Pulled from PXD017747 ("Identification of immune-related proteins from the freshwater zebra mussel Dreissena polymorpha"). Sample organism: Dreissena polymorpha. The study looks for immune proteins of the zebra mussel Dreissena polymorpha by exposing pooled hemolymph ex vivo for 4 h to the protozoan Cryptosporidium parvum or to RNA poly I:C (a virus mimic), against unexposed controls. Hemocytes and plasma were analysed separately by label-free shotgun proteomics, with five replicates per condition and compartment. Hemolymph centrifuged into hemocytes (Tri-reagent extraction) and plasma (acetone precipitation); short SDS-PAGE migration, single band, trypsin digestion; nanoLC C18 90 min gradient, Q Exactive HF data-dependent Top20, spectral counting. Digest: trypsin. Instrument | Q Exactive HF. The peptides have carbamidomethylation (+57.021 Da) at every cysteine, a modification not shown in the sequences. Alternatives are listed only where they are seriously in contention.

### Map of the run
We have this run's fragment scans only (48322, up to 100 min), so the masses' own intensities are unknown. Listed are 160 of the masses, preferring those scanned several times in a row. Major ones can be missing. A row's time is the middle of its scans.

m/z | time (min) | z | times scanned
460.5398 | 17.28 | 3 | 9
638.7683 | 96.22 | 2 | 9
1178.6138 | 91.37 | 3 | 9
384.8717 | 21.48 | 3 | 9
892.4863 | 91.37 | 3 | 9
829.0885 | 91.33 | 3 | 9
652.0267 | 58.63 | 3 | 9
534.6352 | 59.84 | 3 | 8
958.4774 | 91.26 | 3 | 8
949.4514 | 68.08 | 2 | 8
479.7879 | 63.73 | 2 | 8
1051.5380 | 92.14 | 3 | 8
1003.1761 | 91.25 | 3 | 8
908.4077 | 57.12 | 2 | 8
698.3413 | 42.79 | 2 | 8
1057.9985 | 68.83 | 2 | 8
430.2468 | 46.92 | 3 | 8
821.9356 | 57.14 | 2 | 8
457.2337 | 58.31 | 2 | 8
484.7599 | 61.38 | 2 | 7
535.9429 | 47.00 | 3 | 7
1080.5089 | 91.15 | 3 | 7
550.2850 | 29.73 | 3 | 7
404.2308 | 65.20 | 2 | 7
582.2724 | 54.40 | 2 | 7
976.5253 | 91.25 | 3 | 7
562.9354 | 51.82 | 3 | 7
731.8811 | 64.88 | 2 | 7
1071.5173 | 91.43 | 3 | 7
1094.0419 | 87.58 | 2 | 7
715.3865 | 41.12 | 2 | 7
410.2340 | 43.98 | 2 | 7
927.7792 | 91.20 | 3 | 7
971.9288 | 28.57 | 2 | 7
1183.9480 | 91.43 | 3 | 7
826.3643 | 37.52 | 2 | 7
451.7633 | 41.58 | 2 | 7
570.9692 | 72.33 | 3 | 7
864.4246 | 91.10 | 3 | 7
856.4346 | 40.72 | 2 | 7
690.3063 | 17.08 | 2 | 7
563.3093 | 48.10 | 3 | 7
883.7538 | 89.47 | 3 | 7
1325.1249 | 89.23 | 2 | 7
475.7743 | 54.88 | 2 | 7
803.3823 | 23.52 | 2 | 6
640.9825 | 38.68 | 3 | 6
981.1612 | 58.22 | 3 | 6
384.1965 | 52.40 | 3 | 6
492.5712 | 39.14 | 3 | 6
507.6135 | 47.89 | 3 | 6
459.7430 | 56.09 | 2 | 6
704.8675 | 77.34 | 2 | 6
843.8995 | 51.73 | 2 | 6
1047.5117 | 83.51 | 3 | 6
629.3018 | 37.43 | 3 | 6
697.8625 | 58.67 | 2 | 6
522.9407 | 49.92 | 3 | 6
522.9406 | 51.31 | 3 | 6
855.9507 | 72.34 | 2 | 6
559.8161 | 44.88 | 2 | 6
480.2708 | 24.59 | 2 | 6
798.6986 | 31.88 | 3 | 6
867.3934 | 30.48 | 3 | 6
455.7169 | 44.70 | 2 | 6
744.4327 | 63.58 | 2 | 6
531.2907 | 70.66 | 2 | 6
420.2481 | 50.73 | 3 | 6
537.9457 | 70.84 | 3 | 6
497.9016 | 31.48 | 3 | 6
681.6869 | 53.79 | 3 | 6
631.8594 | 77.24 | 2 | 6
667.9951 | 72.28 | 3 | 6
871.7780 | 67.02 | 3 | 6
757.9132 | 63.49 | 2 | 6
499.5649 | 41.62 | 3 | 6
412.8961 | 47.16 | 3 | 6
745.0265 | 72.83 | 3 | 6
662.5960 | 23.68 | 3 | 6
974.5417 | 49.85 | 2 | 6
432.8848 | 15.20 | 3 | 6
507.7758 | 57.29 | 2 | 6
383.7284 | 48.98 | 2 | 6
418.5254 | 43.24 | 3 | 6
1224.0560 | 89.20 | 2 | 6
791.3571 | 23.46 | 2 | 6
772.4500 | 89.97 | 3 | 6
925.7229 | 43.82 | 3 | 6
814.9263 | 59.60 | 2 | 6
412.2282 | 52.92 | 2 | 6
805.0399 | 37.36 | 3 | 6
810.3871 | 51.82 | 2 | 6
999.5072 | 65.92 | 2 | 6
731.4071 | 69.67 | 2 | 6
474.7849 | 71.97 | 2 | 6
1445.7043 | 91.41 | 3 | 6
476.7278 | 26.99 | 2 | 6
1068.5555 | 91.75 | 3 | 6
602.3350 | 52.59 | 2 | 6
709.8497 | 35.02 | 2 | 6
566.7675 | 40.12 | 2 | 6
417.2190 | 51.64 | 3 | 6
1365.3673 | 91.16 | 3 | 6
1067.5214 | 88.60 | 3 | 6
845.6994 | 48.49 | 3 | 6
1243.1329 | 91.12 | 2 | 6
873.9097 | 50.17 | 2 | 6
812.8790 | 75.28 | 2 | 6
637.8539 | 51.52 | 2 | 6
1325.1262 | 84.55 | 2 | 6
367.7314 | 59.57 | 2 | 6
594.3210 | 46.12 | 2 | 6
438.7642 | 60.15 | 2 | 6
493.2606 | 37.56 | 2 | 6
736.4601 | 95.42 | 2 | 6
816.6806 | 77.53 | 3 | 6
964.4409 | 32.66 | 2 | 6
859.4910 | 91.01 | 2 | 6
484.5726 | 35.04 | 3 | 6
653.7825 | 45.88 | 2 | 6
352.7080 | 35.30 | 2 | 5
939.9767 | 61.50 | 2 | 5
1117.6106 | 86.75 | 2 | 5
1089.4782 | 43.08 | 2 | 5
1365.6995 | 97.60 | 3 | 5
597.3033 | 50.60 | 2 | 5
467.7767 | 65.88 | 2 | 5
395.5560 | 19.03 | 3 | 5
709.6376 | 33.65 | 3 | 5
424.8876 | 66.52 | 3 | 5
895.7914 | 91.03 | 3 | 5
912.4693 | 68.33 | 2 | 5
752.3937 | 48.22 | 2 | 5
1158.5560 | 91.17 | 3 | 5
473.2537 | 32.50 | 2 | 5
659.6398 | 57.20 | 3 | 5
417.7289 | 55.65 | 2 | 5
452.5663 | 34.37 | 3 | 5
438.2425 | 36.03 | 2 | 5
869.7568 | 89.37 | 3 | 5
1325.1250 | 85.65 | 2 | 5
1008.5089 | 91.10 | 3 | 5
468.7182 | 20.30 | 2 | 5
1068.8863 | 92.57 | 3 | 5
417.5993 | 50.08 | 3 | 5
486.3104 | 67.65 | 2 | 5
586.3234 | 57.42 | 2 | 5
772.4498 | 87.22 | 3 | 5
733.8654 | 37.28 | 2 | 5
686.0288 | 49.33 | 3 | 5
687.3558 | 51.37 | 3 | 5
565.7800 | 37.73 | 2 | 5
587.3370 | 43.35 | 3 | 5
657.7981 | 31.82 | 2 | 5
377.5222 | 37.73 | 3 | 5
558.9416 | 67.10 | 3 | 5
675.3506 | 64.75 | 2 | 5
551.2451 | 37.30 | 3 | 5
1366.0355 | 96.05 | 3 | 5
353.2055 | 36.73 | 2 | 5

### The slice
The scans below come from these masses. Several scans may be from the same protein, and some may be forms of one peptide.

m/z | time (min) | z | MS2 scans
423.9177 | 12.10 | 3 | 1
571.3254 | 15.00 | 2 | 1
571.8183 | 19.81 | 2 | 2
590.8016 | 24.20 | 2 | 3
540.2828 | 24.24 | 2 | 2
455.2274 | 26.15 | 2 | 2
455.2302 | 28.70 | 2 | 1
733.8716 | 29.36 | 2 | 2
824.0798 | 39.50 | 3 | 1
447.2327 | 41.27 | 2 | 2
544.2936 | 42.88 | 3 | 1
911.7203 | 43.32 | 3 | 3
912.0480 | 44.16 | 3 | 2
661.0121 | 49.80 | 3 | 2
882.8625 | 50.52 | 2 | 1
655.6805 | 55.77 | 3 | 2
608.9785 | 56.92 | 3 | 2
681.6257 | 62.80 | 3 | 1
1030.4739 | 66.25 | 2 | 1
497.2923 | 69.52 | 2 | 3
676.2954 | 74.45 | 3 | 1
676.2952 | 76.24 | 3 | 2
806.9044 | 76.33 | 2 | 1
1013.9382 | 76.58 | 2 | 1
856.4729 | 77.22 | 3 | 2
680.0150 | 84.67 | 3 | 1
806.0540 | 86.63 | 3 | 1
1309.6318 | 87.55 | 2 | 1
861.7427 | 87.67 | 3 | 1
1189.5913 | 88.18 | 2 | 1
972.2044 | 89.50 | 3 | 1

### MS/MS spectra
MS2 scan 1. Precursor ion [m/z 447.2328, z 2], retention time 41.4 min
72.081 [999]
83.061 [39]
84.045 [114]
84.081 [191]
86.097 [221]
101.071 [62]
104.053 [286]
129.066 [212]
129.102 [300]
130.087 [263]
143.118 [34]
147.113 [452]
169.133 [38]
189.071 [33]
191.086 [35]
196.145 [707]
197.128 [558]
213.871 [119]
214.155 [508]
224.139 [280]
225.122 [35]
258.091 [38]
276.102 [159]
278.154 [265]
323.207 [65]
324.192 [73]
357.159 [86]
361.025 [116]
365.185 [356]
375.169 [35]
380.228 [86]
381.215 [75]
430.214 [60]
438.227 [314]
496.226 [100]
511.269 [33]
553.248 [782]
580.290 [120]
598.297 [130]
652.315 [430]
Fragment ions:
m/z 147.113: y1
m/z 278.154: y2
m/z 365.185: y3
m/z 496.226: y4
m/z 553.248: y5
m/z 652.315: y6
m/z 129.102: y1-H2O
m/z 130.087: y1-NH3
m/z 224.139: b2-H2O
m/z 225.122: b2-NH3
m/z 323.207: b3-H2O
m/z 324.192: b3-NH3
m/z 380.228: b4-H2O
m/z 381.215: b4-NH3
m/z 511.269: b5-H2O
m/z 598.297: b6-H2O
m/z 101.071: a1
m/z 214.155: a2
m/z 438.227: precursor-H2O²⁺
m/z 189.071: int(GM)
m/z 258.091: int(GMS-H2O)
m/z 276.102: int(GMS)
m/z 375.169: int(VGMS)
m/z 72.081: imm(V)
m/z 84.045: imm(Q-NH3)
m/z 84.081: imm(K-NH3)
m/z 86.097: imm(L/I)
m/z 104.053: imm(M)
Sequences that fit:
1. QIVGMSMK	high, 99%

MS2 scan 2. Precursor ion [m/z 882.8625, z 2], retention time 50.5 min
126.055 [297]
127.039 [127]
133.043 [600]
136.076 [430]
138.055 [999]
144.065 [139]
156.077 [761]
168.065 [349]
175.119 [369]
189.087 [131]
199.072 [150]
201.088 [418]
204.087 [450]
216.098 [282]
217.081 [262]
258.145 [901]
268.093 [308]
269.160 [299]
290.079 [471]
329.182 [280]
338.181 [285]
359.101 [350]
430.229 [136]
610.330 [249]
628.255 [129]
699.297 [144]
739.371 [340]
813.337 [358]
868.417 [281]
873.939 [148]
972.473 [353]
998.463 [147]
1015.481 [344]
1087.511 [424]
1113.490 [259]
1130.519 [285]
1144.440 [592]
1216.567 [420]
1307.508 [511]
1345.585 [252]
Fragment ions:
m/z 156.077: y1
m/z 269.160: y2
m/z 628.255: y5
m/z 699.297: y6
m/z 813.337: y7
m/z 1144.440: y10
m/z 1307.508: y11
m/z 258.145: b3
m/z 329.182: b4
m/z 136.076: imm(Y)
Sequences that fit:
1. SGIAEYSEDNAEDDLH	high, 99%

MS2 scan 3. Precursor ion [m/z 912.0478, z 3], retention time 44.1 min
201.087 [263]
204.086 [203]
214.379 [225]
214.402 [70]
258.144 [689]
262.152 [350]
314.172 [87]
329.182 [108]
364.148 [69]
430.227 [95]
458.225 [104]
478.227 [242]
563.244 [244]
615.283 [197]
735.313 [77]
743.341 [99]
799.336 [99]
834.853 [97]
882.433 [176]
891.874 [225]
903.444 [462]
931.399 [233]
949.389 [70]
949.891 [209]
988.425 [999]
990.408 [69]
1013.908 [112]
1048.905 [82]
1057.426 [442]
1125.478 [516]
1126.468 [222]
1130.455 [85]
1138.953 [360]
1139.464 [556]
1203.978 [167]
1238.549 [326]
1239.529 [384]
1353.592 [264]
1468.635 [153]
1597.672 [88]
Relative to scan 2, this peptide measures about 969.41 Da heavier. Shared peaks include that scan's b3 and b4. Moved by the same mass: scan 2's y1 to 1125.478 (y10 here), y5 to 1597.672 (y14 here).
Fragment ions:
m/z 262.152: y2
m/z 478.227: y4
m/z 615.283: y5
m/z 743.341: y6
m/z 931.399: y8
m/z 988.425: y9
m/z 1125.478: y10
m/z 563.244: y10²⁺
m/z 1353.592: y12
m/z 1597.672: y14
m/z 799.336: y14²⁺
m/z 834.853: y15²⁺
m/z 891.874: y16²⁺
m/z 949.389: y17²⁺
m/z 1013.908: y18²⁺
m/z 1057.426: y19²⁺
m/z 1138.953: y20²⁺
m/z 258.144: b3
m/z 329.182: b4
m/z 458.225: b5
m/z 1048.905: y19-NH3²⁺
m/z 430.227: a5
m/z 201.087: int(AE)
m/z 314.172: int(IAE)
m/z 364.148: int(AEY)
Sequences that fit:
1. SGIAEYSEDNAEDDLHGGMQHSQ(+0.98)SR	high, 98%

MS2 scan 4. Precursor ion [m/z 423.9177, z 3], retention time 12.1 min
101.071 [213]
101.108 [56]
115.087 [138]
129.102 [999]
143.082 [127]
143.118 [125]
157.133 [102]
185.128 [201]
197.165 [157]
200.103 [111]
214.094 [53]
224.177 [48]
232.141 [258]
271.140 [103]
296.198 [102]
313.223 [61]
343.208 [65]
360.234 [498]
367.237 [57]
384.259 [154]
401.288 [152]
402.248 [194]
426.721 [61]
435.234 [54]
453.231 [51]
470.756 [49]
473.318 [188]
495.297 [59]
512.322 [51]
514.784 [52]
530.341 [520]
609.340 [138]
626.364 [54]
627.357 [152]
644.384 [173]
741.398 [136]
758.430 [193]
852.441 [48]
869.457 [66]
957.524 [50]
Fragment ions:
m/z 360.234: y3
m/z 473.318: y4
m/z 530.341: y5
m/z 644.384: y6
m/z 758.430: y7
m/z 957.524: y9
m/z 514.784: y10²⁺
m/z 313.223: b3
m/z 384.259: b4
m/z 512.322: b5
m/z 626.364: b6
m/z 129.102: y1-H2O
m/z 343.208: y3-NH3
m/z 627.357: y6-NH3
m/z 741.398: y7-NH3
m/z 869.457: y8-NH3
m/z 435.234: y8-NH3²⁺
m/z 470.756: y9-NH3²⁺
m/z 224.177: b2-H2O
m/z 296.198: b3-NH3
m/z 367.237: b4-NH3
m/z 495.297: b5-NH3
m/z 609.340: b6-NH3
m/z 101.108: a1
m/z 115.087: int(AA-CO)
m/z 143.082: int(AA)
m/z 157.133: int(LA-CO)
m/z 185.128: int(LA)
m/z 200.103: int(AQ)
m/z 271.140: int(AAQ)
m/z 101.071: imm(Q)
Sequences that fit:
1. KLAAQNNGIGRK	high, 99%

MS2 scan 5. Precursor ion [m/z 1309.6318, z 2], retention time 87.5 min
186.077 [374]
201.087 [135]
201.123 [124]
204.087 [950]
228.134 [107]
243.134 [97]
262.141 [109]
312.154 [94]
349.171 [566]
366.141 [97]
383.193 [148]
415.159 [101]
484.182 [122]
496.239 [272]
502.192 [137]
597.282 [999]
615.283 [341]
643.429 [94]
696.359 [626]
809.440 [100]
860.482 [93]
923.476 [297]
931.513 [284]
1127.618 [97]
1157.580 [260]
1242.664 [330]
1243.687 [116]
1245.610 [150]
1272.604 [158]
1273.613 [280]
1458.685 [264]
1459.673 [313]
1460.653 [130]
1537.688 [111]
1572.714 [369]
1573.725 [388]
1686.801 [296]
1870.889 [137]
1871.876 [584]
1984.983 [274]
Fragment ions:
m/z 262.141: y2
m/z 349.171: y3
m/z 496.239: y4
m/z 597.282: y5
m/z 696.359: y6
m/z 809.440: y7
m/z 923.476: y8
m/z 1157.580: y10
m/z 1272.604: y11
m/z 201.087: b2
Sequences that fit:
1. EAM(+15.99)KSILGQLN(+0.98)GSDSFNIVTFSDK	medium, 80%
2. EAM(+15.99)KSILGQ(+0.98)LNGSDSFNIVTFSDK	very low, 10%

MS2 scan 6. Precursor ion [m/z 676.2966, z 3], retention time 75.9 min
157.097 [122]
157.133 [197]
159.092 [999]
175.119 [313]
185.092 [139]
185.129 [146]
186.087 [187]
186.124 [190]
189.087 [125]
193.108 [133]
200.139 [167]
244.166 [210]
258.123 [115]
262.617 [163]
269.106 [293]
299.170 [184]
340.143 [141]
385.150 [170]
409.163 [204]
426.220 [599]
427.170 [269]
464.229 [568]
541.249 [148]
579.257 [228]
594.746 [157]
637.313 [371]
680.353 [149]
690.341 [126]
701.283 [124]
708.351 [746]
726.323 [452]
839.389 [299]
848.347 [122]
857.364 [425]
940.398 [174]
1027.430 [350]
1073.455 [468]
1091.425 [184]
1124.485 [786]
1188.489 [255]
Fragment ions:
m/z 175.119: y1
m/z 464.229: y4
m/z 579.257: y5
m/z 726.323: y6
m/z 857.364: y7
m/z 1091.425: y9
m/z 1188.489: y10
m/z 594.746: y10²⁺
m/z 269.106: b2
m/z 340.143: b3
m/z 262.617: b5²⁺
m/z 637.313: b6
m/z 708.351: b7
m/z 839.389: b8
m/z 940.398: y8-CH4SO
m/z 1027.430: y9-CH4SO
m/z 1124.485: y10-CH4SO
m/z 409.163: b4-H2O
m/z 690.341: b7-H2O
m/z 680.353: a7
m/z 157.097: int(SP-CO)
m/z 157.133: int(LA-CO)
m/z 185.092: int(SP)
m/z 185.129: int(LA)
Sequences that fit:
1. HMASPLAMPSM(+15.99)MFDSMAR	high, 98%

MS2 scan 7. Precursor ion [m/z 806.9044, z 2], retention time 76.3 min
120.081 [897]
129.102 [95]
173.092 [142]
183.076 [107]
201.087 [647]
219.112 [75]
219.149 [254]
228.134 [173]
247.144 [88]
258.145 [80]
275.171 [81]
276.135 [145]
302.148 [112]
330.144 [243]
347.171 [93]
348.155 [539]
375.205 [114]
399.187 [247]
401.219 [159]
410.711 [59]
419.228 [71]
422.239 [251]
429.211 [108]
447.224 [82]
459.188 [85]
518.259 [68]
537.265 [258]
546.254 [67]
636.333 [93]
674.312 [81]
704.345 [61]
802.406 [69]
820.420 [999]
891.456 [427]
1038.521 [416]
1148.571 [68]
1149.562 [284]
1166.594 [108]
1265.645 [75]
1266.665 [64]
Fragment ions:
m/z 275.171: y2
m/z 422.239: y3
m/z 537.265: y4
m/z 636.333: y5
m/z 820.420: y7
m/z 410.711: y7²⁺
m/z 891.456: y8
m/z 1038.521: y9
m/z 1166.594: y10
m/z 1265.645: y11
m/z 201.087: b2
m/z 348.155: b3
m/z 447.224: b4
m/z 129.102: y1-H2O
m/z 258.145: y2-NH3
m/z 802.406: y7-H2O
m/z 1148.571: y10-H2O
m/z 1149.562: y10-NH3
m/z 183.076: b2-H2O
m/z 330.144: b3-H2O
m/z 429.211: b4-H2O
m/z 704.345: b6-H2O
m/z 173.092: a2
m/z 419.228: a4
m/z 219.112: int(AF)
m/z 219.149: int(FV-CO)
m/z 228.134: int(VQ)
m/z 247.144: int(FV)
m/z 276.135: int(QF)
m/z 347.171: int(QFA)
m/z 375.205: int(FVQ)
m/z 399.187: int(PSVD)
m/z 546.254: int(PSVDF)
m/z 674.312: int(PSVDFQ)
m/z 120.081: imm(F)
Sequences that fit:
1. EAFVQFAPSVDFQK	high, 99%

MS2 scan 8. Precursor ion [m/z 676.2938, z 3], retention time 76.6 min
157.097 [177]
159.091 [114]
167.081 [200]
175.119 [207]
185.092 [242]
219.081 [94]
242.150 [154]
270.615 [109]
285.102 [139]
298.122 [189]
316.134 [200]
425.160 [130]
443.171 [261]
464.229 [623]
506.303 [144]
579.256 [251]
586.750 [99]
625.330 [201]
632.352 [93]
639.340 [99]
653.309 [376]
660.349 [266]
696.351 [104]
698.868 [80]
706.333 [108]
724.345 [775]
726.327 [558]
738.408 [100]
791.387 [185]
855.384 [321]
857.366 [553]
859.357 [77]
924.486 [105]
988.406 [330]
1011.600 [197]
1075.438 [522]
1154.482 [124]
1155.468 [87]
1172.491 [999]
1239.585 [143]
Same precursor as scan 6. A modification may sit on another residue here, which would move the fragments between the two sites. Recurring here: scan 6's y1, y4, y5, y6 and y7.
Fragment ions:
m/z 175.119: y1
m/z 464.229: y4
m/z 579.256: y5
m/z 726.327: y6
m/z 857.366: y7
m/z 988.406: y8
m/z 1075.438: y9
m/z 1172.491: y10
m/z 586.750: y10²⁺
m/z 285.102: b2
m/z 443.171: b4
m/z 270.615: b5²⁺
m/z 653.309: b6
m/z 724.345: b7
m/z 855.384: b8
m/z 1154.482: y10-H2O
m/z 1155.468: y10-NH3
m/z 425.160: b4-H2O
m/z 660.349: b7-CH4SO
m/z 706.333: b7-H2O
m/z 791.387: b8-CH4SO
m/z 696.351: a7
m/z 157.097: int(SP-CO)
m/z 167.081: int(SP-H2O)
m/z 185.092: int(SP)
m/z 219.081: int(M(+15.99)A)
m/z 298.122: int(MPS-H2O)
m/z 316.134: int(MPS)
Sequences that fit:
1. HM(+15.99)ASPLAMPSMMFDSMAR	high, 99%

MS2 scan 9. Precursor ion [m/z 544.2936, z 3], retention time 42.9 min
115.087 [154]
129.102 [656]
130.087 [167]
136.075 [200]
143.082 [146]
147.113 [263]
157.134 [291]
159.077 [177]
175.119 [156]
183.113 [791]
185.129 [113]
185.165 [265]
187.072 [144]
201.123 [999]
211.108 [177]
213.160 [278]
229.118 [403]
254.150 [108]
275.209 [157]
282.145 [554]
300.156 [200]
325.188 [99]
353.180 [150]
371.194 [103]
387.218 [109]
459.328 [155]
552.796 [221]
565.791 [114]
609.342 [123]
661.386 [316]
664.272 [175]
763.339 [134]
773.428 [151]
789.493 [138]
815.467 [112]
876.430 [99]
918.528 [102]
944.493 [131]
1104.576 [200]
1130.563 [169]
Fragment ions: -
Sequences that fit: no peptide assigned

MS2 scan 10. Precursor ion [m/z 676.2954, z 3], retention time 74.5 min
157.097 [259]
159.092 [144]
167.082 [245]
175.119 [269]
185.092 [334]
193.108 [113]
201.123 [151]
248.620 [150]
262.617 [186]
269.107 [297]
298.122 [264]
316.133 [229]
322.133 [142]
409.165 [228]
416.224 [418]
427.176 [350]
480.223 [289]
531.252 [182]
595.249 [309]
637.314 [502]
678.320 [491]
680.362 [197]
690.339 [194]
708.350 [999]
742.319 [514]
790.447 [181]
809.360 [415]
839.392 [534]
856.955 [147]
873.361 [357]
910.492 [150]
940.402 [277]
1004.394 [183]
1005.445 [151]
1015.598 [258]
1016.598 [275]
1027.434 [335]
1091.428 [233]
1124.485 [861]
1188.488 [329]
The same precursor as scan 6. A modification may sit on another residue here, which would move the fragments between the two sites. Shared peaks include scan 6's b2, b5²⁺, b6, b7, b8, y1, y9 and y10.
Fragment ions:
m/z 175.119: y1
m/z 480.223: y4
m/z 595.249: y5
m/z 742.319: y6
m/z 873.361: y7
m/z 1004.394: y8
m/z 1091.428: y9
m/z 1188.488: y10
m/z 269.107: b2
m/z 427.176: b4
m/z 262.617: b5²⁺
m/z 637.314: b6
m/z 708.350: b7
m/z 839.392: b8
m/z 416.224: y4-CH4SO
m/z 531.252: y5-CH4SO
m/z 678.320: y6-CH4SO
m/z 809.360: y7-CH4SO
m/z 940.402: y8-CH4SO
m/z 1027.434: y9-CH4SO
m/z 1124.485: y10-CH4SO
m/z 322.133: b3-H2O
m/z 409.165: b4-H2O
m/z 690.339: b7-H2O
m/z 157.097: int(SP-CO)
m/z 167.082: int(SP-H2O)
m/z 185.092: int(SP)
m/z 298.122: int(MPS-H2O)
m/z 316.133: int(MPS)
Sequences that fit:
1. HMASPLAMPSMMFDSM(+15.99)AR	high, 99%

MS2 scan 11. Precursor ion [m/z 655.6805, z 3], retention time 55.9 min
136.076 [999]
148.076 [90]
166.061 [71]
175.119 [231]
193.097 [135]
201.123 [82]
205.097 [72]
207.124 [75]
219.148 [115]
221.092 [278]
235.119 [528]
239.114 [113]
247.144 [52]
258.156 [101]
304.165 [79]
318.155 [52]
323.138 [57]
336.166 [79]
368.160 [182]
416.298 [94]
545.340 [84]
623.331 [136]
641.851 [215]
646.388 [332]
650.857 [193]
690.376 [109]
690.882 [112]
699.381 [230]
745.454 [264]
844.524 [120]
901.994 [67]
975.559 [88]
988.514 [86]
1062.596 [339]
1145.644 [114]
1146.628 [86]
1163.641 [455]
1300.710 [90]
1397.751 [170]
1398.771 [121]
Fragment ions:
m/z 175.119: y1
m/z 416.298: y3
m/z 545.340: y4
m/z 646.388: y5
m/z 745.454: y6
m/z 844.524: y7
m/z 975.559: y8
m/z 1062.596: y9
m/z 1163.641: y10
m/z 1300.710: y11
m/z 650.857: y11²⁺
m/z 1397.751: y12
m/z 699.381: y12²⁺
m/z 221.092: b2
m/z 368.160: b3
m/z 1145.644: y10-H2O
m/z 641.851: y11-H2O²⁺
m/z 690.376: y12-H2O²⁺
m/z 193.097: a2
m/z 201.123: int(VT)
m/z 205.097: int(GF)
m/z 207.124: int(PH-CO)
m/z 219.148: int(FV-CO)
m/z 235.119: int(PH)
m/z 239.114: int(HT)
m/z 247.144: int(FV)
m/z 304.165: int(GFV)
m/z 318.155: int(TPH-H2O)
m/z 336.166: int(TPH)
m/z 136.076: imm(Y)
m/z 690.882: y12-H2O²⁺ iso1
Sequences that fit:
1. YGFVTPHTSMVVTELKR	high, 99%

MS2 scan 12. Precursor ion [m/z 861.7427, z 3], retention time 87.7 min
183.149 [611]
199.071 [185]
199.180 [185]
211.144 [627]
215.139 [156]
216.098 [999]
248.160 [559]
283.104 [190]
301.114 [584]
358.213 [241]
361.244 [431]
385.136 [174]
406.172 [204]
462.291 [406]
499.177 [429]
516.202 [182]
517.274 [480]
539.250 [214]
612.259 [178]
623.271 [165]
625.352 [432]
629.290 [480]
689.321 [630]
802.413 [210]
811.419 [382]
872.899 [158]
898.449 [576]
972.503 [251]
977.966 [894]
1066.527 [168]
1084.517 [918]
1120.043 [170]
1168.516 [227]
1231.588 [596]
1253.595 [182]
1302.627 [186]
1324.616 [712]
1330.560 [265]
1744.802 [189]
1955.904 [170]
Fragment ions: -
Sequences that fit: unknown

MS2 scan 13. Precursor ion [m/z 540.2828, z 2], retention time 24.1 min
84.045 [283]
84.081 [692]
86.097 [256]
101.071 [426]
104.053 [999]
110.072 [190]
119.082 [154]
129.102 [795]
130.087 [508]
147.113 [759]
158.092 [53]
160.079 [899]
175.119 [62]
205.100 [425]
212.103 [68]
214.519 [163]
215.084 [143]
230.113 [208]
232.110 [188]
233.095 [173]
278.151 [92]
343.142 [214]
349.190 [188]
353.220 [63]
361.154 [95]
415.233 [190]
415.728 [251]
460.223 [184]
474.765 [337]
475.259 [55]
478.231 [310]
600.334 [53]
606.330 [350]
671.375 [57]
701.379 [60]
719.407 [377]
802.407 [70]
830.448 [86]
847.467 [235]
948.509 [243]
Fragment ions:
m/z 147.113: y1
m/z 278.151: y2
m/z 349.190: y3
m/z 478.231: y4
m/z 606.330: y5
m/z 719.407: y6
m/z 847.467: y7
m/z 948.509: y8
m/z 474.765: y8²⁺
m/z 233.095: b2
m/z 361.154: b3
m/z 802.407: b7
m/z 129.102: y1-H2O
m/z 130.087: y1-NH3
m/z 460.223: y4-H2O
m/z 830.448: y7-NH3
m/z 415.233: y7-H2O²⁺
m/z 415.728: y7-NH3²⁺
m/z 215.084: b2-H2O
m/z 343.142: b3-H2O
m/z 205.100: a2
m/z 212.103: int(TQ-H2O)
m/z 230.113: int(TQ)
m/z 84.045: imm(E-H2O)
m/z 84.081: imm(K-NH3)
m/z 86.097: imm(L/I)
m/z 101.071: imm(Q)
m/z 104.053: imm(M)
Sequences that fit:
1. MTQLKEAMK	high, 99%

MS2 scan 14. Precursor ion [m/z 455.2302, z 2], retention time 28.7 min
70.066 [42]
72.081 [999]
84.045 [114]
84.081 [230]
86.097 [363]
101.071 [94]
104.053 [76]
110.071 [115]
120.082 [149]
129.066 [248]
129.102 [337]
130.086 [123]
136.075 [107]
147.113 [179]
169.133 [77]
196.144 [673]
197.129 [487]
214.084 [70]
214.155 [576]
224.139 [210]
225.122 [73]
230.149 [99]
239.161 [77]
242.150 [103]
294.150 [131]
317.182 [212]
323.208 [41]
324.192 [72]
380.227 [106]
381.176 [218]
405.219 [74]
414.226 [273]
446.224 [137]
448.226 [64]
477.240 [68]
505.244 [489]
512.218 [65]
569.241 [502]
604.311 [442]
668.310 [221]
Compared with scan 1, the neutral mass is about 15.99 Da heavier. Recurring here: that scan's y1. Moved by the same mass: that scan's y2 to 294.150, y3 to 381.176, y4 to 512.218, y5 to 569.241, y6 to 668.310.
Fragment ions:
m/z 147.113: y1
m/z 294.150: y2
m/z 381.176: y3
m/z 512.218: y4
m/z 569.241: y5
m/z 668.310: y6
m/z 242.150: b2
m/z 129.102: y1-H2O
m/z 130.086: y1-NH3
m/z 230.149: y2-CH4SO
m/z 317.182: y3-CH4SO
m/z 505.244: y5-CH4SO
m/z 604.311: y6-CH4SO
m/z 224.139: b2-H2O
m/z 225.122: b2-NH3
m/z 323.208: b3-H2O
m/z 324.192: b3-NH3
m/z 380.227: b4-H2O
m/z 101.071: a1
m/z 214.155: a2
m/z 446.224: precursor-H2O²⁺
m/z 72.081: imm(V)
m/z 84.045: imm(Q-NH3)
m/z 84.081: imm(K-NH3)
m/z 86.097: imm(L/I)
m/z 104.053: imm(M)
Sequences that fit:
1. QIVGMSM(+15.99)K	high, 98%

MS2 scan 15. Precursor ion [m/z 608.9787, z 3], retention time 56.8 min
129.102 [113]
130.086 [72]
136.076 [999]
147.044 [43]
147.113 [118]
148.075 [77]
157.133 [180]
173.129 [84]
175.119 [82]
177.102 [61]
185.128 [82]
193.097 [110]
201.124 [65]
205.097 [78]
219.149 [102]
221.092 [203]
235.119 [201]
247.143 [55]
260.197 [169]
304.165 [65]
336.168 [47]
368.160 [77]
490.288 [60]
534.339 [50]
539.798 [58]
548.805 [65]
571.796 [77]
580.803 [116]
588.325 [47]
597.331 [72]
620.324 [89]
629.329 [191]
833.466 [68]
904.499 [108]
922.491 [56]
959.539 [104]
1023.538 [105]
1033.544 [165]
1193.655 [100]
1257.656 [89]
Against scan 11, this peptide measures about 140.11 Da lighter. Shared peaks include that scan's b2 and b3. Moved by the same mass, divided by the ion's charge: scan 11's y9 to 922.491 (y8 here), y10 to 1023.538 (y9 here), y11²⁺ to 580.803 (y10²⁺ here), y12 to 1257.656 (y11 here), y12²⁺ to 629.329 (y11²⁺ here).
Fragment ions:
m/z 147.113: y1
m/z 260.197: y2
m/z 490.288: y4
m/z 922.491: y8
m/z 1023.538: y9
m/z 580.803: y10²⁺
m/z 1257.656: y11
m/z 629.329: y11²⁺
m/z 221.092: b2
m/z 368.160: b3
m/z 129.102: y1-H2O
m/z 130.086: y1-NH3
m/z 959.539: y9-CH4SO
m/z 548.805: y10-CH4SO²⁺
m/z 571.796: y10-H2O²⁺
m/z 1193.655: y11-CH4SO
m/z 597.331: y11-CH4SO²⁺
m/z 620.324: y11-H2O²⁺
m/z 193.097: a2
m/z 173.129: int(VT-CO)
m/z 177.102: int(GF-CO)
m/z 201.124: int(VT)
m/z 205.097: int(GF)
m/z 219.149: int(FV-CO)
m/z 235.119: int(PH)
m/z 247.143: int(FV)
m/z 304.165: int(GFV)
m/z 336.168: int(TPH)
m/z 136.076: imm(Y)
Sequences that fit:
1. YGFVTPHTSM(+15.99)VVTELK	high, 99%
Apparently also in the isolation window: AIEANNAFVIR [z=2] - y1 175.119, b2 185.128, y4 534.339, y7 833.466, y8 904.499, y9 1033.544

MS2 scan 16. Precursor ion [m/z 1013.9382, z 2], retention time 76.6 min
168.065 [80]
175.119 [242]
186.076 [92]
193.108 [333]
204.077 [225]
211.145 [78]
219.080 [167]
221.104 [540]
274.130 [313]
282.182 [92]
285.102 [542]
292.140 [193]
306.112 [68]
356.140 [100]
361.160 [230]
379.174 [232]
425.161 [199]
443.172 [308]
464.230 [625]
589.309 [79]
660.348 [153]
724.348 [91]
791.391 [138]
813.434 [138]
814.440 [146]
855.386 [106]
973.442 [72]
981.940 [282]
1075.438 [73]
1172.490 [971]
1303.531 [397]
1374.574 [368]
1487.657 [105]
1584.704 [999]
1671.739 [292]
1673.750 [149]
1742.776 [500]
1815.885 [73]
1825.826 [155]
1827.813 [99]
The same neutral mass as scan 8, in a different charge state and at about the same time. The peaks in common include scan 8's b2, b4, b7, b8, y1, y4, y9 and y10.
Fragment ions:
m/z 175.119: y1
m/z 464.230: y4
m/z 1075.438: y9
m/z 1172.490: y10
m/z 1303.531: y11
m/z 1374.574: y12
m/z 1487.657: y13
m/z 1584.704: y14
m/z 1671.739: y15
m/z 1742.776: y16
m/z 285.102: b2
m/z 356.140: b3
m/z 443.172: b4
m/z 724.348: b7
m/z 855.386: b8
m/z 221.104: b2-CH4SO
m/z 292.140: b3-CH4SO
m/z 379.174: b4-CH4SO
m/z 425.161: b4-H2O
m/z 589.309: b6-CH4SO
m/z 660.348: b7-CH4SO
m/z 791.391: b8-CH4SO
m/z 981.940: precursor-CH4SO²⁺
m/z 211.145: int(PL)
m/z 219.080: int(M(+15.99)A)
m/z 282.182: int(PLA)
m/z 306.112: int(M(+15.99)AS)
Sequences that fit:
1. HM(+15.99)ASPLAMPSMMFDSMAR	high, 99%

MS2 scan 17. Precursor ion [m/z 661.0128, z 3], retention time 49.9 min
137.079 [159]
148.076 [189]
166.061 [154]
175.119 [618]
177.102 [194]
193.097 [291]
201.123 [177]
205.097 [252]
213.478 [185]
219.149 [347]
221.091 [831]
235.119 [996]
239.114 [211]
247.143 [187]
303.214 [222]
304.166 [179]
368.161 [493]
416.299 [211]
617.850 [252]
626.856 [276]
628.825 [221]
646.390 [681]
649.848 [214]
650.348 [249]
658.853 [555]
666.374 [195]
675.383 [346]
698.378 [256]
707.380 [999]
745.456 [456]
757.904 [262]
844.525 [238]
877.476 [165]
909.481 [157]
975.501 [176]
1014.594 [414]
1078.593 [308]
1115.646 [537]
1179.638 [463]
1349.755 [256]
Relative to scan 11, this peptide measures about 16.00 Da heavier. The peaks in common include scan 11's b2, b3, y1, y3, y5, y6 and y7. Moved by the same mass, divided by the ion's charge: that scan's y9 to 1078.593, y10 to 1179.638, y11²⁺ to 658.853, y12²⁺ to 707.380.
Fragment ions:
m/z 175.119: y1
m/z 303.214: y2
m/z 416.299: y3
m/z 646.390: y5
m/z 745.456: y6
m/z 844.525: y7
m/z 1078.593: y9
m/z 1179.638: y10
m/z 658.853: y11²⁺
m/z 707.380: y12²⁺
m/z 757.904: y13²⁺
m/z 909.481: y16²⁺
m/z 221.091: b2
m/z 368.161: b3
m/z 1014.594: y9-CH4SO
m/z 1115.646: y10-CH4SO
m/z 626.856: y11-CH4SO²⁺
m/z 649.848: y11-H2O²⁺
m/z 1349.755: y12-CH4SO
m/z 675.383: y12-CH4SO²⁺
m/z 698.378: y12-H2O²⁺
m/z 193.097: a2
m/z 177.102: int(GF-CO)
m/z 201.123: int(VT)
m/z 205.097: int(GF)
m/z 219.149: int(FV-CO)
m/z 235.119: int(PH)
m/z 239.114: int(HT)
m/z 247.143: int(FV)
m/z 304.166: int(GFV)
m/z 650.348: y11-H2O²⁺ iso1
Sequences that fit:
1. YGFVTPHTSM(+15.99)VVTELKR	high, 99%

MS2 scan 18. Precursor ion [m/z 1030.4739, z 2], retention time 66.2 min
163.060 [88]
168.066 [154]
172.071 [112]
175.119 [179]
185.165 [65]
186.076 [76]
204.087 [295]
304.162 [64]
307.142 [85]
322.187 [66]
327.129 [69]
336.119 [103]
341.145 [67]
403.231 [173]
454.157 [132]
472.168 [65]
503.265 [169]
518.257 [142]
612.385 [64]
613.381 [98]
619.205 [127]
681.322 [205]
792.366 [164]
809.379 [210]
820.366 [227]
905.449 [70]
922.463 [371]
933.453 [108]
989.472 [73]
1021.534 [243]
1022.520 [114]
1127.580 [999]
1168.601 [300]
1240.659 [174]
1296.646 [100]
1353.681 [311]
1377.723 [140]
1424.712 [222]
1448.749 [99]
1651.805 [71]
Fragment ions:
m/z 175.119: y1
m/z 304.162: y2
m/z 403.231: y3
m/z 518.257: y4
m/z 681.322: y5
m/z 809.379: y6
m/z 922.463: y7
m/z 1021.534: y8
m/z 1168.601: y9
m/z 1296.646: y10
m/z 1353.681: y11
m/z 1424.712: y12
m/z 1651.805: y15-CH4SO
m/z 327.129: b3-H2O
m/z 472.168: b5-NH3
m/z 619.205: b6-NH3
Sequences that fit:
1. QSESGM(+15.99)AGQFVLQYDVER	high, 99%

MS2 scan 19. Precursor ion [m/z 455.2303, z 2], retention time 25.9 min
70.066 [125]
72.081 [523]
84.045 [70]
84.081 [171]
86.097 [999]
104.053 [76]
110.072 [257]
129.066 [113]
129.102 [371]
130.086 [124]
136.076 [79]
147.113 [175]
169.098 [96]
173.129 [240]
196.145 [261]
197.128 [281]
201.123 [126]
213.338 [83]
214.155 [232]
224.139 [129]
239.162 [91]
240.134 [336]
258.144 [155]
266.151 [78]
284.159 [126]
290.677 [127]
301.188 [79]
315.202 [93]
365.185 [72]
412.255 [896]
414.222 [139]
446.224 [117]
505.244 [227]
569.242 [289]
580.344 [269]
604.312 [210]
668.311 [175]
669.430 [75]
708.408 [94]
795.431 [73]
The same precursor as scan 14, but 3 min earlier. A modification may sit on another residue here, which would move the fragments between the two sites. The peaks in common include that scan's y1, y5 and y6.
Fragment ions:
m/z 147.113: y1
m/z 365.185: y3
m/z 569.242: y5
m/z 668.311: y6
m/z 129.102: y1-H2O
m/z 130.086: y1-NH3
m/z 505.244: y5-CH4SO
m/z 604.312: y6-CH4SO
m/z 224.139: b2-H2O
m/z 214.155: a2
m/z 446.224: precursor-H2O²⁺
m/z 72.081: imm(V)
m/z 84.045: imm(Q-NH3)
m/z 84.081: imm(K-NH3)
m/z 86.097: imm(L/I)
m/z 104.053: imm(M)
Sequences that fit:
1. QIVGM(+15.99)SMK	fairly high, 95%

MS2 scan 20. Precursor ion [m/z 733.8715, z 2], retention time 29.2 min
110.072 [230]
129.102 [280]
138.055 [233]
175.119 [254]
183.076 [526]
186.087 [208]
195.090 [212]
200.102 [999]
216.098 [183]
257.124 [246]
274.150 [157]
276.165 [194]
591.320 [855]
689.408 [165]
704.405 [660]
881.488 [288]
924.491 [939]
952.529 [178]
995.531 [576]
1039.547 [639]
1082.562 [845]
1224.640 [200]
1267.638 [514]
Fragment ions:
m/z 175.119: y1
m/z 591.320: y5
m/z 704.405: y6
m/z 924.491: y8
m/z 995.531: y9
m/z 1082.562: y10
m/z 1267.638: y12
m/z 200.102: b2
m/z 257.124: b3
m/z 183.076: b2-NH3
m/z 186.087: int(QG)
m/z 216.098: int(QS)
Sequences that fit:
1. AQGQSAGYIGTK(+43.01)SR	fairly high, 90%

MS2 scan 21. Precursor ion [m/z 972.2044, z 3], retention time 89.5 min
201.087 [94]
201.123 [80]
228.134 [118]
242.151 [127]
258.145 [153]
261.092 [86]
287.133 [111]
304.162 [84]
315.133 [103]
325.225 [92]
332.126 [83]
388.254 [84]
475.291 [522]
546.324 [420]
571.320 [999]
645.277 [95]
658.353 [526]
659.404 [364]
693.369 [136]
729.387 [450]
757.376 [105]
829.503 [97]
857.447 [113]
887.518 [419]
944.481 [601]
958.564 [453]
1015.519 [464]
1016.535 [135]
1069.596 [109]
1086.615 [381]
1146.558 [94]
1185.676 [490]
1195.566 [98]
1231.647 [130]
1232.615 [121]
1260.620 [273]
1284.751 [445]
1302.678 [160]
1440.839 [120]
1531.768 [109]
Fragment ions:
m/z 388.254: y3
m/z 475.291: y4
m/z 546.324: y5
m/z 659.404: y6
m/z 887.518: y8
m/z 958.564: y9
m/z 1086.615: y10
m/z 1185.676: y11
m/z 1284.751: y12
m/z 1440.839: y14
m/z 325.225: b3
m/z 829.503: b7
m/z 1231.647: b11
m/z 1302.678: b12
m/z 1531.768: b15
m/z 258.145: y2-NH3
m/z 1069.596: y10-NH3
m/z 693.369: b13-H2O²⁺
m/z 757.376: b15-H2O²⁺
m/z 201.087: int(EA)
m/z 201.123: int(SI)
m/z 228.134: int(VQ)
m/z 242.151: int(IQ)
Sequences that fit:
1. KPVIMFLTDGEATAGVVVQADILASIQK	high, 99%

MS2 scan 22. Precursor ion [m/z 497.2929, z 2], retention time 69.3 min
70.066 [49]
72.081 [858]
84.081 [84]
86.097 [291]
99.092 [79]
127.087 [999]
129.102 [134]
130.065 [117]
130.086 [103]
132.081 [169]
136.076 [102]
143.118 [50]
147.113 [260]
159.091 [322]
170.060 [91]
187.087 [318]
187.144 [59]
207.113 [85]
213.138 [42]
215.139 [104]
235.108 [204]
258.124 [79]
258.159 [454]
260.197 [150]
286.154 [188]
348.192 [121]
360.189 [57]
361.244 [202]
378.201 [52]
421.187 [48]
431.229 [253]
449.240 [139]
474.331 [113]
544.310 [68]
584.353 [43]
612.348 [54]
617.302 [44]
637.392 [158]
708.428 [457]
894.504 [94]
Fragment ions:
m/z 147.113: y1
m/z 260.197: y2
m/z 361.244: y3
m/z 474.331: y4
m/z 637.392: y5
m/z 708.428: y6
m/z 894.504: y7
m/z 286.154: b2
m/z 129.102: y1-H2O
m/z 130.086: y1-NH3
m/z 258.159: a2
m/z 187.144: int(LT-CO)
m/z 207.113: int(AY-CO)
m/z 215.139: int(LT)
m/z 235.108: int(AY)
m/z 258.124: int(WA)
m/z 348.192: int(AYL)
m/z 360.189: int(YLT-H2O)
m/z 378.201: int(YLT)
m/z 421.187: int(WAY)
m/z 449.240: int(AYLT)
m/z 72.081: imm(V)
m/z 84.081: imm(K-NH3)
m/z 86.097: imm(L/I)
m/z 136.076: imm(Y)
m/z 159.091: imm(W)
Sequences that fit:
1. VWAYLTIK	high, 99%

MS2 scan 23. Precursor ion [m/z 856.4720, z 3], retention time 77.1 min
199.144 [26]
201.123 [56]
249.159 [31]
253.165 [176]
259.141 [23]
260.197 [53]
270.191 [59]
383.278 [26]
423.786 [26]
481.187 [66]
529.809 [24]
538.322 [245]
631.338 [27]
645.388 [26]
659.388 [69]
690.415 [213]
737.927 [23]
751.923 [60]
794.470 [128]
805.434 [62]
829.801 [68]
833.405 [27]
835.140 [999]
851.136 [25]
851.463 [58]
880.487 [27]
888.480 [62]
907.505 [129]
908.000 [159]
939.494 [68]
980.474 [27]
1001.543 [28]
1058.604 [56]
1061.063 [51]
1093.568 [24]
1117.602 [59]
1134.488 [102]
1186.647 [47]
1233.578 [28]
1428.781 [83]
Fragment ions:
m/z 690.415: y6
m/z 805.434: y7
m/z 270.191: b2
m/z 383.278: b3
m/z 423.786: b7²⁺
m/z 538.322: b9²⁺
m/z 659.388: b11²⁺
m/z 751.923: b13²⁺
m/z 939.494: b16²⁺
m/z 259.141: y2-NH3
m/z 888.480: y8-CH4SO
m/z 1186.647: y11-CH4SO
m/z 253.165: b2-NH3
m/z 1058.604: b9-NH3
m/z 529.809: b9-NH3²⁺
m/z 835.140: precursor-CH4SO³⁺
Sequences that fit:
1. LRIPPLRNDIEANIM(+15.99)DLSTITR	fairly high, 90%

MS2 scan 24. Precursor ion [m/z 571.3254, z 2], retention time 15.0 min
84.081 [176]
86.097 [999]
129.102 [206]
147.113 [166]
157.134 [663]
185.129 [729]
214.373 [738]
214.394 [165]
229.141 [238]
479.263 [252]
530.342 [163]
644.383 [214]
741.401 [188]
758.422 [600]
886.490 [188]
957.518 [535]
Against scan 4, this peptide measures about 128.10 Da lighter. Recurring here: scan 4's y5, y6, y7 and y9. Shifted by that mass: that scan's b3 to 185.129 (b2 here).
Fragment ions:
m/z 147.113: y1
m/z 530.342: y5
m/z 644.383: y6
m/z 758.422: y7
m/z 886.490: y8
m/z 957.518: y9
m/z 479.263: y9²⁺
m/z 185.129: b2
m/z 129.102: y1-H2O
m/z 741.401: y7-NH3
m/z 157.134: a2
m/z 84.081: imm(K-NH3)
m/z 86.097: imm(L/I)
Sequences that fit:
1. LAAQNNGIGRK	high, 99%

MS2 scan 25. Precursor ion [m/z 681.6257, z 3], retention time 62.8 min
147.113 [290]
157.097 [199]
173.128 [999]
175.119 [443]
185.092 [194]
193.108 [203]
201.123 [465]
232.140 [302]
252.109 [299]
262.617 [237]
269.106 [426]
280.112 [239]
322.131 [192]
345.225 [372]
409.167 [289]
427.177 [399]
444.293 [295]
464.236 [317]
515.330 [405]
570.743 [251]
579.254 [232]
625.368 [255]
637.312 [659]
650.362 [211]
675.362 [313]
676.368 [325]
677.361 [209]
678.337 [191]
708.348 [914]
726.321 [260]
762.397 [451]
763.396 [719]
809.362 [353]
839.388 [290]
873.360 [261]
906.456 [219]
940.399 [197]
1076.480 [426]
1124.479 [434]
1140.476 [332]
Relative to scan 6, the neutral mass is about 15.99 Da heavier. The peaks in common include scan 6's b2, b5²⁺, b6, b7, b8, y1, y5 and y6. Moved by the same mass: scan 6's y7 to 873.360.
Fragment ions:
m/z 175.119: y1
m/z 579.254: y5
m/z 726.321: y6
m/z 873.360: y7
m/z 269.106: b2
m/z 427.177: b4
m/z 262.617: b5²⁺
m/z 637.312: b6
m/z 708.348: b7
m/z 839.388: b8
m/z 809.362: y7-CH4SO
m/z 1140.476: y10-CH4SO
m/z 322.131: b3-H2O
m/z 409.167: b4-H2O
Sequences that fit:
1. HMASPLAMPSM(+15.99)M(+15.99)FDSMAR	fairly high, 95%

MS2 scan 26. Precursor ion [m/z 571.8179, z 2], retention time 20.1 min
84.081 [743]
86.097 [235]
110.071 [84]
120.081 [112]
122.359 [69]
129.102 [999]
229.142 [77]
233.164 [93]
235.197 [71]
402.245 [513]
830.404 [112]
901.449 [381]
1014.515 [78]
Fragment ions:
m/z 402.245: y4
m/z 830.404: y8
m/z 901.449: y9
m/z 1014.515: y10
m/z 84.081: imm(K-NH3)
m/z 86.097: imm(L/I)
Sequences that fit:
1. KLAAQNN(+0.98)GIGR	fairly high, 90%

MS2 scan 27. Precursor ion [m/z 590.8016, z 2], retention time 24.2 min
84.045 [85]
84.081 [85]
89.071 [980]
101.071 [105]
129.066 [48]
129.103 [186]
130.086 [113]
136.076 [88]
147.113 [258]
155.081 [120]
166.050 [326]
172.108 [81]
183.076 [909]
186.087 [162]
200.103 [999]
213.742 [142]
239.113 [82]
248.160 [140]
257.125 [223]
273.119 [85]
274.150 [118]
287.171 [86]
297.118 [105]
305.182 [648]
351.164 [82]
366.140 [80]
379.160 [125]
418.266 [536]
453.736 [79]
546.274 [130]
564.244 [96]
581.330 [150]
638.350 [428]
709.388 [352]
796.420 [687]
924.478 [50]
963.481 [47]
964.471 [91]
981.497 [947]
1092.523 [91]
Compared with scan 20, the neutral mass is about 286.14 Da lighter. Recurring here: that scan's b2 and b3. Moved by the same mass: that scan's y5 to 305.182 (y3 here), y6 to 418.266 (y4 here), y8 to 638.350 (y6 here), y9 to 709.388 (y7 here), y10 to 796.420 (y8 here).
Fragment ions:
m/z 147.113: y1
m/z 248.160: y2
m/z 305.182: y3
m/z 418.266: y4
m/z 581.330: y5
m/z 638.350: y6
m/z 709.388: y7
m/z 796.420: y8
m/z 924.478: y9
m/z 981.497: y10
m/z 200.103: b2
m/z 257.125: b3
m/z 129.103: y1-H2O
m/z 130.086: y1-NH3
m/z 287.171: y3-H2O
m/z 453.736: y9-H2O²⁺
m/z 963.481: y10-H2O
m/z 964.471: y10-NH3
m/z 1092.523: y11-NH3
m/z 546.274: y11-H2O²⁺
m/z 183.076: b2-NH3
m/z 239.113: b3-H2O
m/z 172.108: a2
m/z 129.066: int(AG)
m/z 186.087: int(QG)
m/z 273.119: int(GQS)
m/z 379.160: int(SAGY)
m/z 84.045: imm(Q-NH3)
m/z 84.081: imm(K-NH3)
m/z 101.071: imm(Q)
m/z 136.076: imm(Y)
Sequences that fit:
1. AQGQSAGYIGTK	high, 99%

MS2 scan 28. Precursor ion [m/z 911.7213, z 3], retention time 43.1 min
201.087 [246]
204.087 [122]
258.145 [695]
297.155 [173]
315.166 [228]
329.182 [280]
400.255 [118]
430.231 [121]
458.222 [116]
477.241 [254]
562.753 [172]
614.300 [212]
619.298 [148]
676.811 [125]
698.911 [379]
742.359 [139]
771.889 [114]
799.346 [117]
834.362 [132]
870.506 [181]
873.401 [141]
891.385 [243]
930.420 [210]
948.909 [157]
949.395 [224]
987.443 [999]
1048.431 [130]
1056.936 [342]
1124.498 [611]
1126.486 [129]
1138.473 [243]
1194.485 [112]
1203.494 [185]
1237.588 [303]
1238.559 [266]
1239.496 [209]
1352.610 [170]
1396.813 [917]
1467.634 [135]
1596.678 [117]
Relative to scan 3, the neutral mass is about 0.98 Da lighter. Shared peaks include that scan's b3, b4 and b5. Moved by the same mass: that scan's y4 to 477.241, y5 to 614.300, y6 to 742.359, y8 to 930.420, y9 to 987.443.
Fragment ions:
m/z 477.241: y4
m/z 614.300: y5
m/z 742.359: y6
m/z 873.401: y7
m/z 930.420: y8
m/z 987.443: y9
m/z 1124.498: y10
m/z 562.753: y10²⁺
m/z 1237.588: y11
m/z 619.298: y11²⁺
m/z 1352.610: y12
m/z 676.811: y12²⁺
m/z 1467.634: y13
m/z 1596.678: y14
m/z 834.362: y15²⁺
m/z 891.385: y16²⁺
m/z 1056.936: y19²⁺
m/z 1138.473: y20²⁺
m/z 258.145: b3
m/z 329.182: b4
m/z 458.222: b5
m/z 1194.485: y21-NH3²⁺
m/z 1048.431: b10-H2O
m/z 430.231: a5
m/z 201.087: int(AE)
Sequences that fit:
1. SGIAEYSEDNAEDDLHGGMQHSQSR	high, 99%

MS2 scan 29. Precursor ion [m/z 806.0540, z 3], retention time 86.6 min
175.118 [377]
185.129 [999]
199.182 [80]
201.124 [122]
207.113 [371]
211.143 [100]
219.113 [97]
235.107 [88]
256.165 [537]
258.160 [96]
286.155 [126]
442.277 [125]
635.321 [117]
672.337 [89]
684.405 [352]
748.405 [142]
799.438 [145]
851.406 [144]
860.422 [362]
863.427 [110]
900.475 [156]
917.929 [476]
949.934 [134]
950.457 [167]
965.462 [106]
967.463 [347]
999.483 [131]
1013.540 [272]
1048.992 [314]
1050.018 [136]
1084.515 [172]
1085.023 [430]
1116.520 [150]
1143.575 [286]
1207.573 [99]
Fragment ions:
m/z 175.118: y1
m/z 635.321: y5
m/z 748.405: y6
m/z 863.427: y7
m/z 1207.573: y10
m/z 949.934: y16²⁺
m/z 999.483: y17²⁺
m/z 1116.520: y19²⁺
m/z 185.129: b2
m/z 256.165: b3
m/z 442.277: y4-CH4SO
m/z 684.405: y6-CH4SO
m/z 900.475: y8-CH4SO
m/z 1143.575: y10-CH4SO
m/z 917.929: y16-CH4SO²⁺
m/z 967.463: y17-CH4SO²⁺
m/z 1084.515: y19-CH4SO²⁺
m/z 1085.023: y19-CH4SO²⁺ iso1
Sequences that fit:
1. ALAYVDTLQPDGWTDIEM(+15.99)ALR with a sodium ion in place of a proton (+21.982 Da); the site is not settled	low, 40%

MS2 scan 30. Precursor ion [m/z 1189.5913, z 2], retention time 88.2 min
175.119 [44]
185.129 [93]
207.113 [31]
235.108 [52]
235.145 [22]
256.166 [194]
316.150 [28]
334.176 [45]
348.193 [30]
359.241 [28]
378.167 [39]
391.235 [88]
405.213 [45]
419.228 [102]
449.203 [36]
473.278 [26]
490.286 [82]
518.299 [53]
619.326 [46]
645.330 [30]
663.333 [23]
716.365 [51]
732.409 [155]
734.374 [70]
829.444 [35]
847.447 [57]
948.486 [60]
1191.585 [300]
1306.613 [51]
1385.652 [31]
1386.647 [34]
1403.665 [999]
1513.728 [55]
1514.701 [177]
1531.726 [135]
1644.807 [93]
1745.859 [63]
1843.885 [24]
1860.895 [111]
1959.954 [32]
Fragment ions:
m/z 175.119: y1
m/z 359.241: y3
m/z 490.286: y4
m/z 619.326: y5
m/z 732.409: y6
m/z 948.486: y8
m/z 1191.585: y10
m/z 1306.613: y11
m/z 1403.665: y12
m/z 1644.807: y14
m/z 1745.859: y15
m/z 1860.895: y16
m/z 1959.954: y17
m/z 185.129: b2
m/z 256.166: b3
m/z 419.228: b4
m/z 518.299: b5
m/z 734.374: b7
m/z 1385.652: y12-H2O
m/z 1386.647: y12-NH3
m/z 716.365: b7-H2O
m/z 829.444: b8-H2O
m/z 1513.728: b14-H2O
m/z 391.235: a4
m/z 207.113: int(AY-CO)
m/z 235.108: int(AY)
m/z 316.150: int(VDT)
m/z 334.176: int(AYV)
m/z 348.193: int(LAY)
m/z 378.167: int(YVD)
m/z 449.203: int(AYVD)
Sequences that fit:
1. ALAYVDTLQPDGWTDIEMALR	high, 99%

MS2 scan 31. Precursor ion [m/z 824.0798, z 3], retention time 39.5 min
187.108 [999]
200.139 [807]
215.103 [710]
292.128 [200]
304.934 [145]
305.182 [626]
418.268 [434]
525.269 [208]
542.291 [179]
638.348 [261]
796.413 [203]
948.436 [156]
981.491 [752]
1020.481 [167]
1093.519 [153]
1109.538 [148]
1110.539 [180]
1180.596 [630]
Against scan 27, the neutral mass is about 1289.63 Da heavier. Shared peaks include that scan's y3, y4, y6, y8 and y10.
Fragment ions:
m/z 305.182: y3
m/z 418.268: y4
m/z 638.348: y6
m/z 796.413: y8
m/z 981.491: y10
m/z 1109.538: y11
m/z 1180.596: y12
m/z 215.103: b2
m/z 542.291: b5
m/z 1020.481: y19-NH3²⁺
m/z 525.269: b5-NH3
m/z 187.108: a2
m/z 200.139: int(AK)
m/z 292.128: int(AGY)
m/z 1110.539: y11 iso1
Sequences that fit:
1. DVAKQEYEQAKAQGQSAGYIGTK	fairly high, 90%

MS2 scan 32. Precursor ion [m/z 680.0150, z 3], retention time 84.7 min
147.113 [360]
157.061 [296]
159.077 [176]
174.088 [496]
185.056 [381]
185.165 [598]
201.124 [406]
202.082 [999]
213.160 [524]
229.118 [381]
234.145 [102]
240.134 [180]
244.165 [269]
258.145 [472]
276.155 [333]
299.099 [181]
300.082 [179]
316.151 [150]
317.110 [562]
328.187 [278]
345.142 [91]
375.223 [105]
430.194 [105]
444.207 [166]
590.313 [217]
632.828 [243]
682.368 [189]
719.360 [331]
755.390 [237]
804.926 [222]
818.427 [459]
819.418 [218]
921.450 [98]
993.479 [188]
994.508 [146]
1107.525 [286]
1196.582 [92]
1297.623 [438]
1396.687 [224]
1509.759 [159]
Fragment ions:
m/z 147.113: y1
m/z 276.155: y2
m/z 375.223: y3
m/z 590.313: y5
m/z 719.360: y6
m/z 818.427: y7
m/z 1196.582: y10
m/z 1297.623: y11
m/z 1396.687: y12
m/z 1509.759: y13
m/z 755.390: y13²⁺
m/z 804.926: y14²⁺
m/z 202.082: b2
m/z 317.110: b3
m/z 430.194: b4
m/z 993.479: b9
m/z 1107.525: b10
m/z 258.145: y2-H2O
m/z 185.056: b2-NH3
m/z 299.099: b3-H2O
m/z 300.082: b3-NH3
m/z 174.088: a2
m/z 185.165: int(IV-CO)
m/z 201.124: int(VT)
m/z 213.160: int(IV)
m/z 229.118: int(DI)
m/z 316.151: int(SDI)
m/z 328.187: int(DIV)
m/z 345.142: int(ENT)
m/z 444.207: int(VENT)
Sequences that fit:
1. NSDIVIVTENIVENTVEK, carrying a sodium ion in place of a proton (+21.982 Da) at an undetermined site	fairly high, 90%

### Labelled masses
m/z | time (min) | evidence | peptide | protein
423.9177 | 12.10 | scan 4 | KLAAQNNGIGRK | Uncharacterized protein (A0A9D4JPL9)
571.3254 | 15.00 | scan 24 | LAAQNNGIGRK | Uncharacterized protein (A0A9D4JPL9)
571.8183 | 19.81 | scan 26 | KLAAQNN(+0.98)GIGR | Uncharacterized protein (A0A9D4JPL9)
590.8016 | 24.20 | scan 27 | AQGQSAGYIGTK | Uncharacterized protein (A0A9D4JPL9)
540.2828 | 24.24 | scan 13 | MTQLKEAMK | Uncharacterized protein (A0A9D4JPL9)
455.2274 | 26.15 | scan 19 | QIVGM(+15.99)SMK | Uncharacterized protein (A0A9D4JPL9)
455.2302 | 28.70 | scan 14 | QIVGMSM(+15.99)K | Uncharacterized protein (A0A9D4JPL9)
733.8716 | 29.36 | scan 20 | AQGQSAGYIGTK(+43.01)SR | Uncharacterized protein (A0A9D4JPL9)
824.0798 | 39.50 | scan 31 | DVAKQEYEQAKAQGQSAGYIGTK | Uncharacterized protein (A0A9D4JPL9)
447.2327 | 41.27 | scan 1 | QIVGMSMK | Uncharacterized protein (A0A9D4JPL9)
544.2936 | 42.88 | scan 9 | unknown | -
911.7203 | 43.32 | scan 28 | SGIAEYSEDNAEDDLHGGMQHSQSR | Uncharacterized protein (A0A9D4JPL9)
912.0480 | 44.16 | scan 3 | SGIAEYSEDNAEDDLHGGMQHSQ(+0.98)SR | Uncharacterized protein (A0A9D4JPL9)
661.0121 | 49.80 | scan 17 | YGFVTPHTSM(+15.99)VVTELKR | Uncharacterized protein (A0A9D4JPL9)
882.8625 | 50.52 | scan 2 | SGIAEYSEDNAEDDLH | Uncharacterized protein (A0A9D4JPL9)
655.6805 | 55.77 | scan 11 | YGFVTPHTSMVVTELKR | Uncharacterized protein (A0A9D4JPL9)
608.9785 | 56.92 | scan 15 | YGFVTPHTSM(+15.99)VVTELK | Uncharacterized protein (A0A9D4JPL9)
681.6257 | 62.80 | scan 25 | HMASPLAMPSM(+15.99)M(+15.99)FDSMAR | Uncharacterized protein (A0A9D4JPL9)
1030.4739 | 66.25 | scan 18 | QSESGM(+15.99)AGQFVLQYDVER | a variant or close relative of Uncharacterized protein (A0A9D4JPL9)
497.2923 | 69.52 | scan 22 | VWAYLTIK | Uncharacterized protein (A0A9D4JPL9)
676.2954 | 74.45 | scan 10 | HMASPLAMPSMMFDSM(+15.99)AR | Uncharacterized protein (A0A9D4JPL9)
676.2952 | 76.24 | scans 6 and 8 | HM(+15.99)ASPLAMPSMMFDSMAR | Uncharacterized protein (A0A9D4JPL9)
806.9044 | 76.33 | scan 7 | EAFVQFAPSVDFQK | Uncharacterized protein (A0A9D4JPL9)
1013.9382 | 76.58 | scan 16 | HM(+15.99)ASPLAMPSMMFDSMAR | Uncharacterized protein (A0A9D4JPL9)
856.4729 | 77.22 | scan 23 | LRIPPLRNDIEANIM(+15.99)DLSTITR | Uncharacterized protein (A0A9D4JPL9)
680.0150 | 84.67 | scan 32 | NSDIVIVTENIVENTVEK with a sodium ion in place of a proton (+21.982 Da) (unlocalised) | Uncharacterized protein (A0A9D4JPL9)
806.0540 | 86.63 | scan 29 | ALAYVDTLQPDGWTDIEM(+15.99)ALR with a sodium ion in place of a proton (+21.982 Da) (unlocalised) (only a guess) | Uncharacterized protein (A0A9D4JPL9), if the peptide is right
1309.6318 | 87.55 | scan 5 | EAM(+15.99)KSILGQLN(+0.98)GSDSFNIVTFSDK (uncertain) | Uncharacterized protein (A0A9D4JPL9)
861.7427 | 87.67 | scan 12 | unknown | -
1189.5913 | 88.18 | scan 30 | ALAYVDTLQPDGWTDIEMALR | Uncharacterized protein (A0A9D4JPL9)
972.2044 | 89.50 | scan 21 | KPVIMFLTDGEATAGVVVQADILASIQK | Uncharacterized protein (A0A9D4JPL9)

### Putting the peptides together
- Scans 1, 2, 3, 4, 5, 6, 7, 8, 10, 11, 13, 14, 15, 16, 17, 18, 19, 20, 21, 22, 23, 24, 25, 26, 27, 28, 30, 31 and 32: 21 peptides of Uncharacterized protein (DPMN_117771, A0A9D4JPL9) or of its close relatives. Scan 29 may belong here too.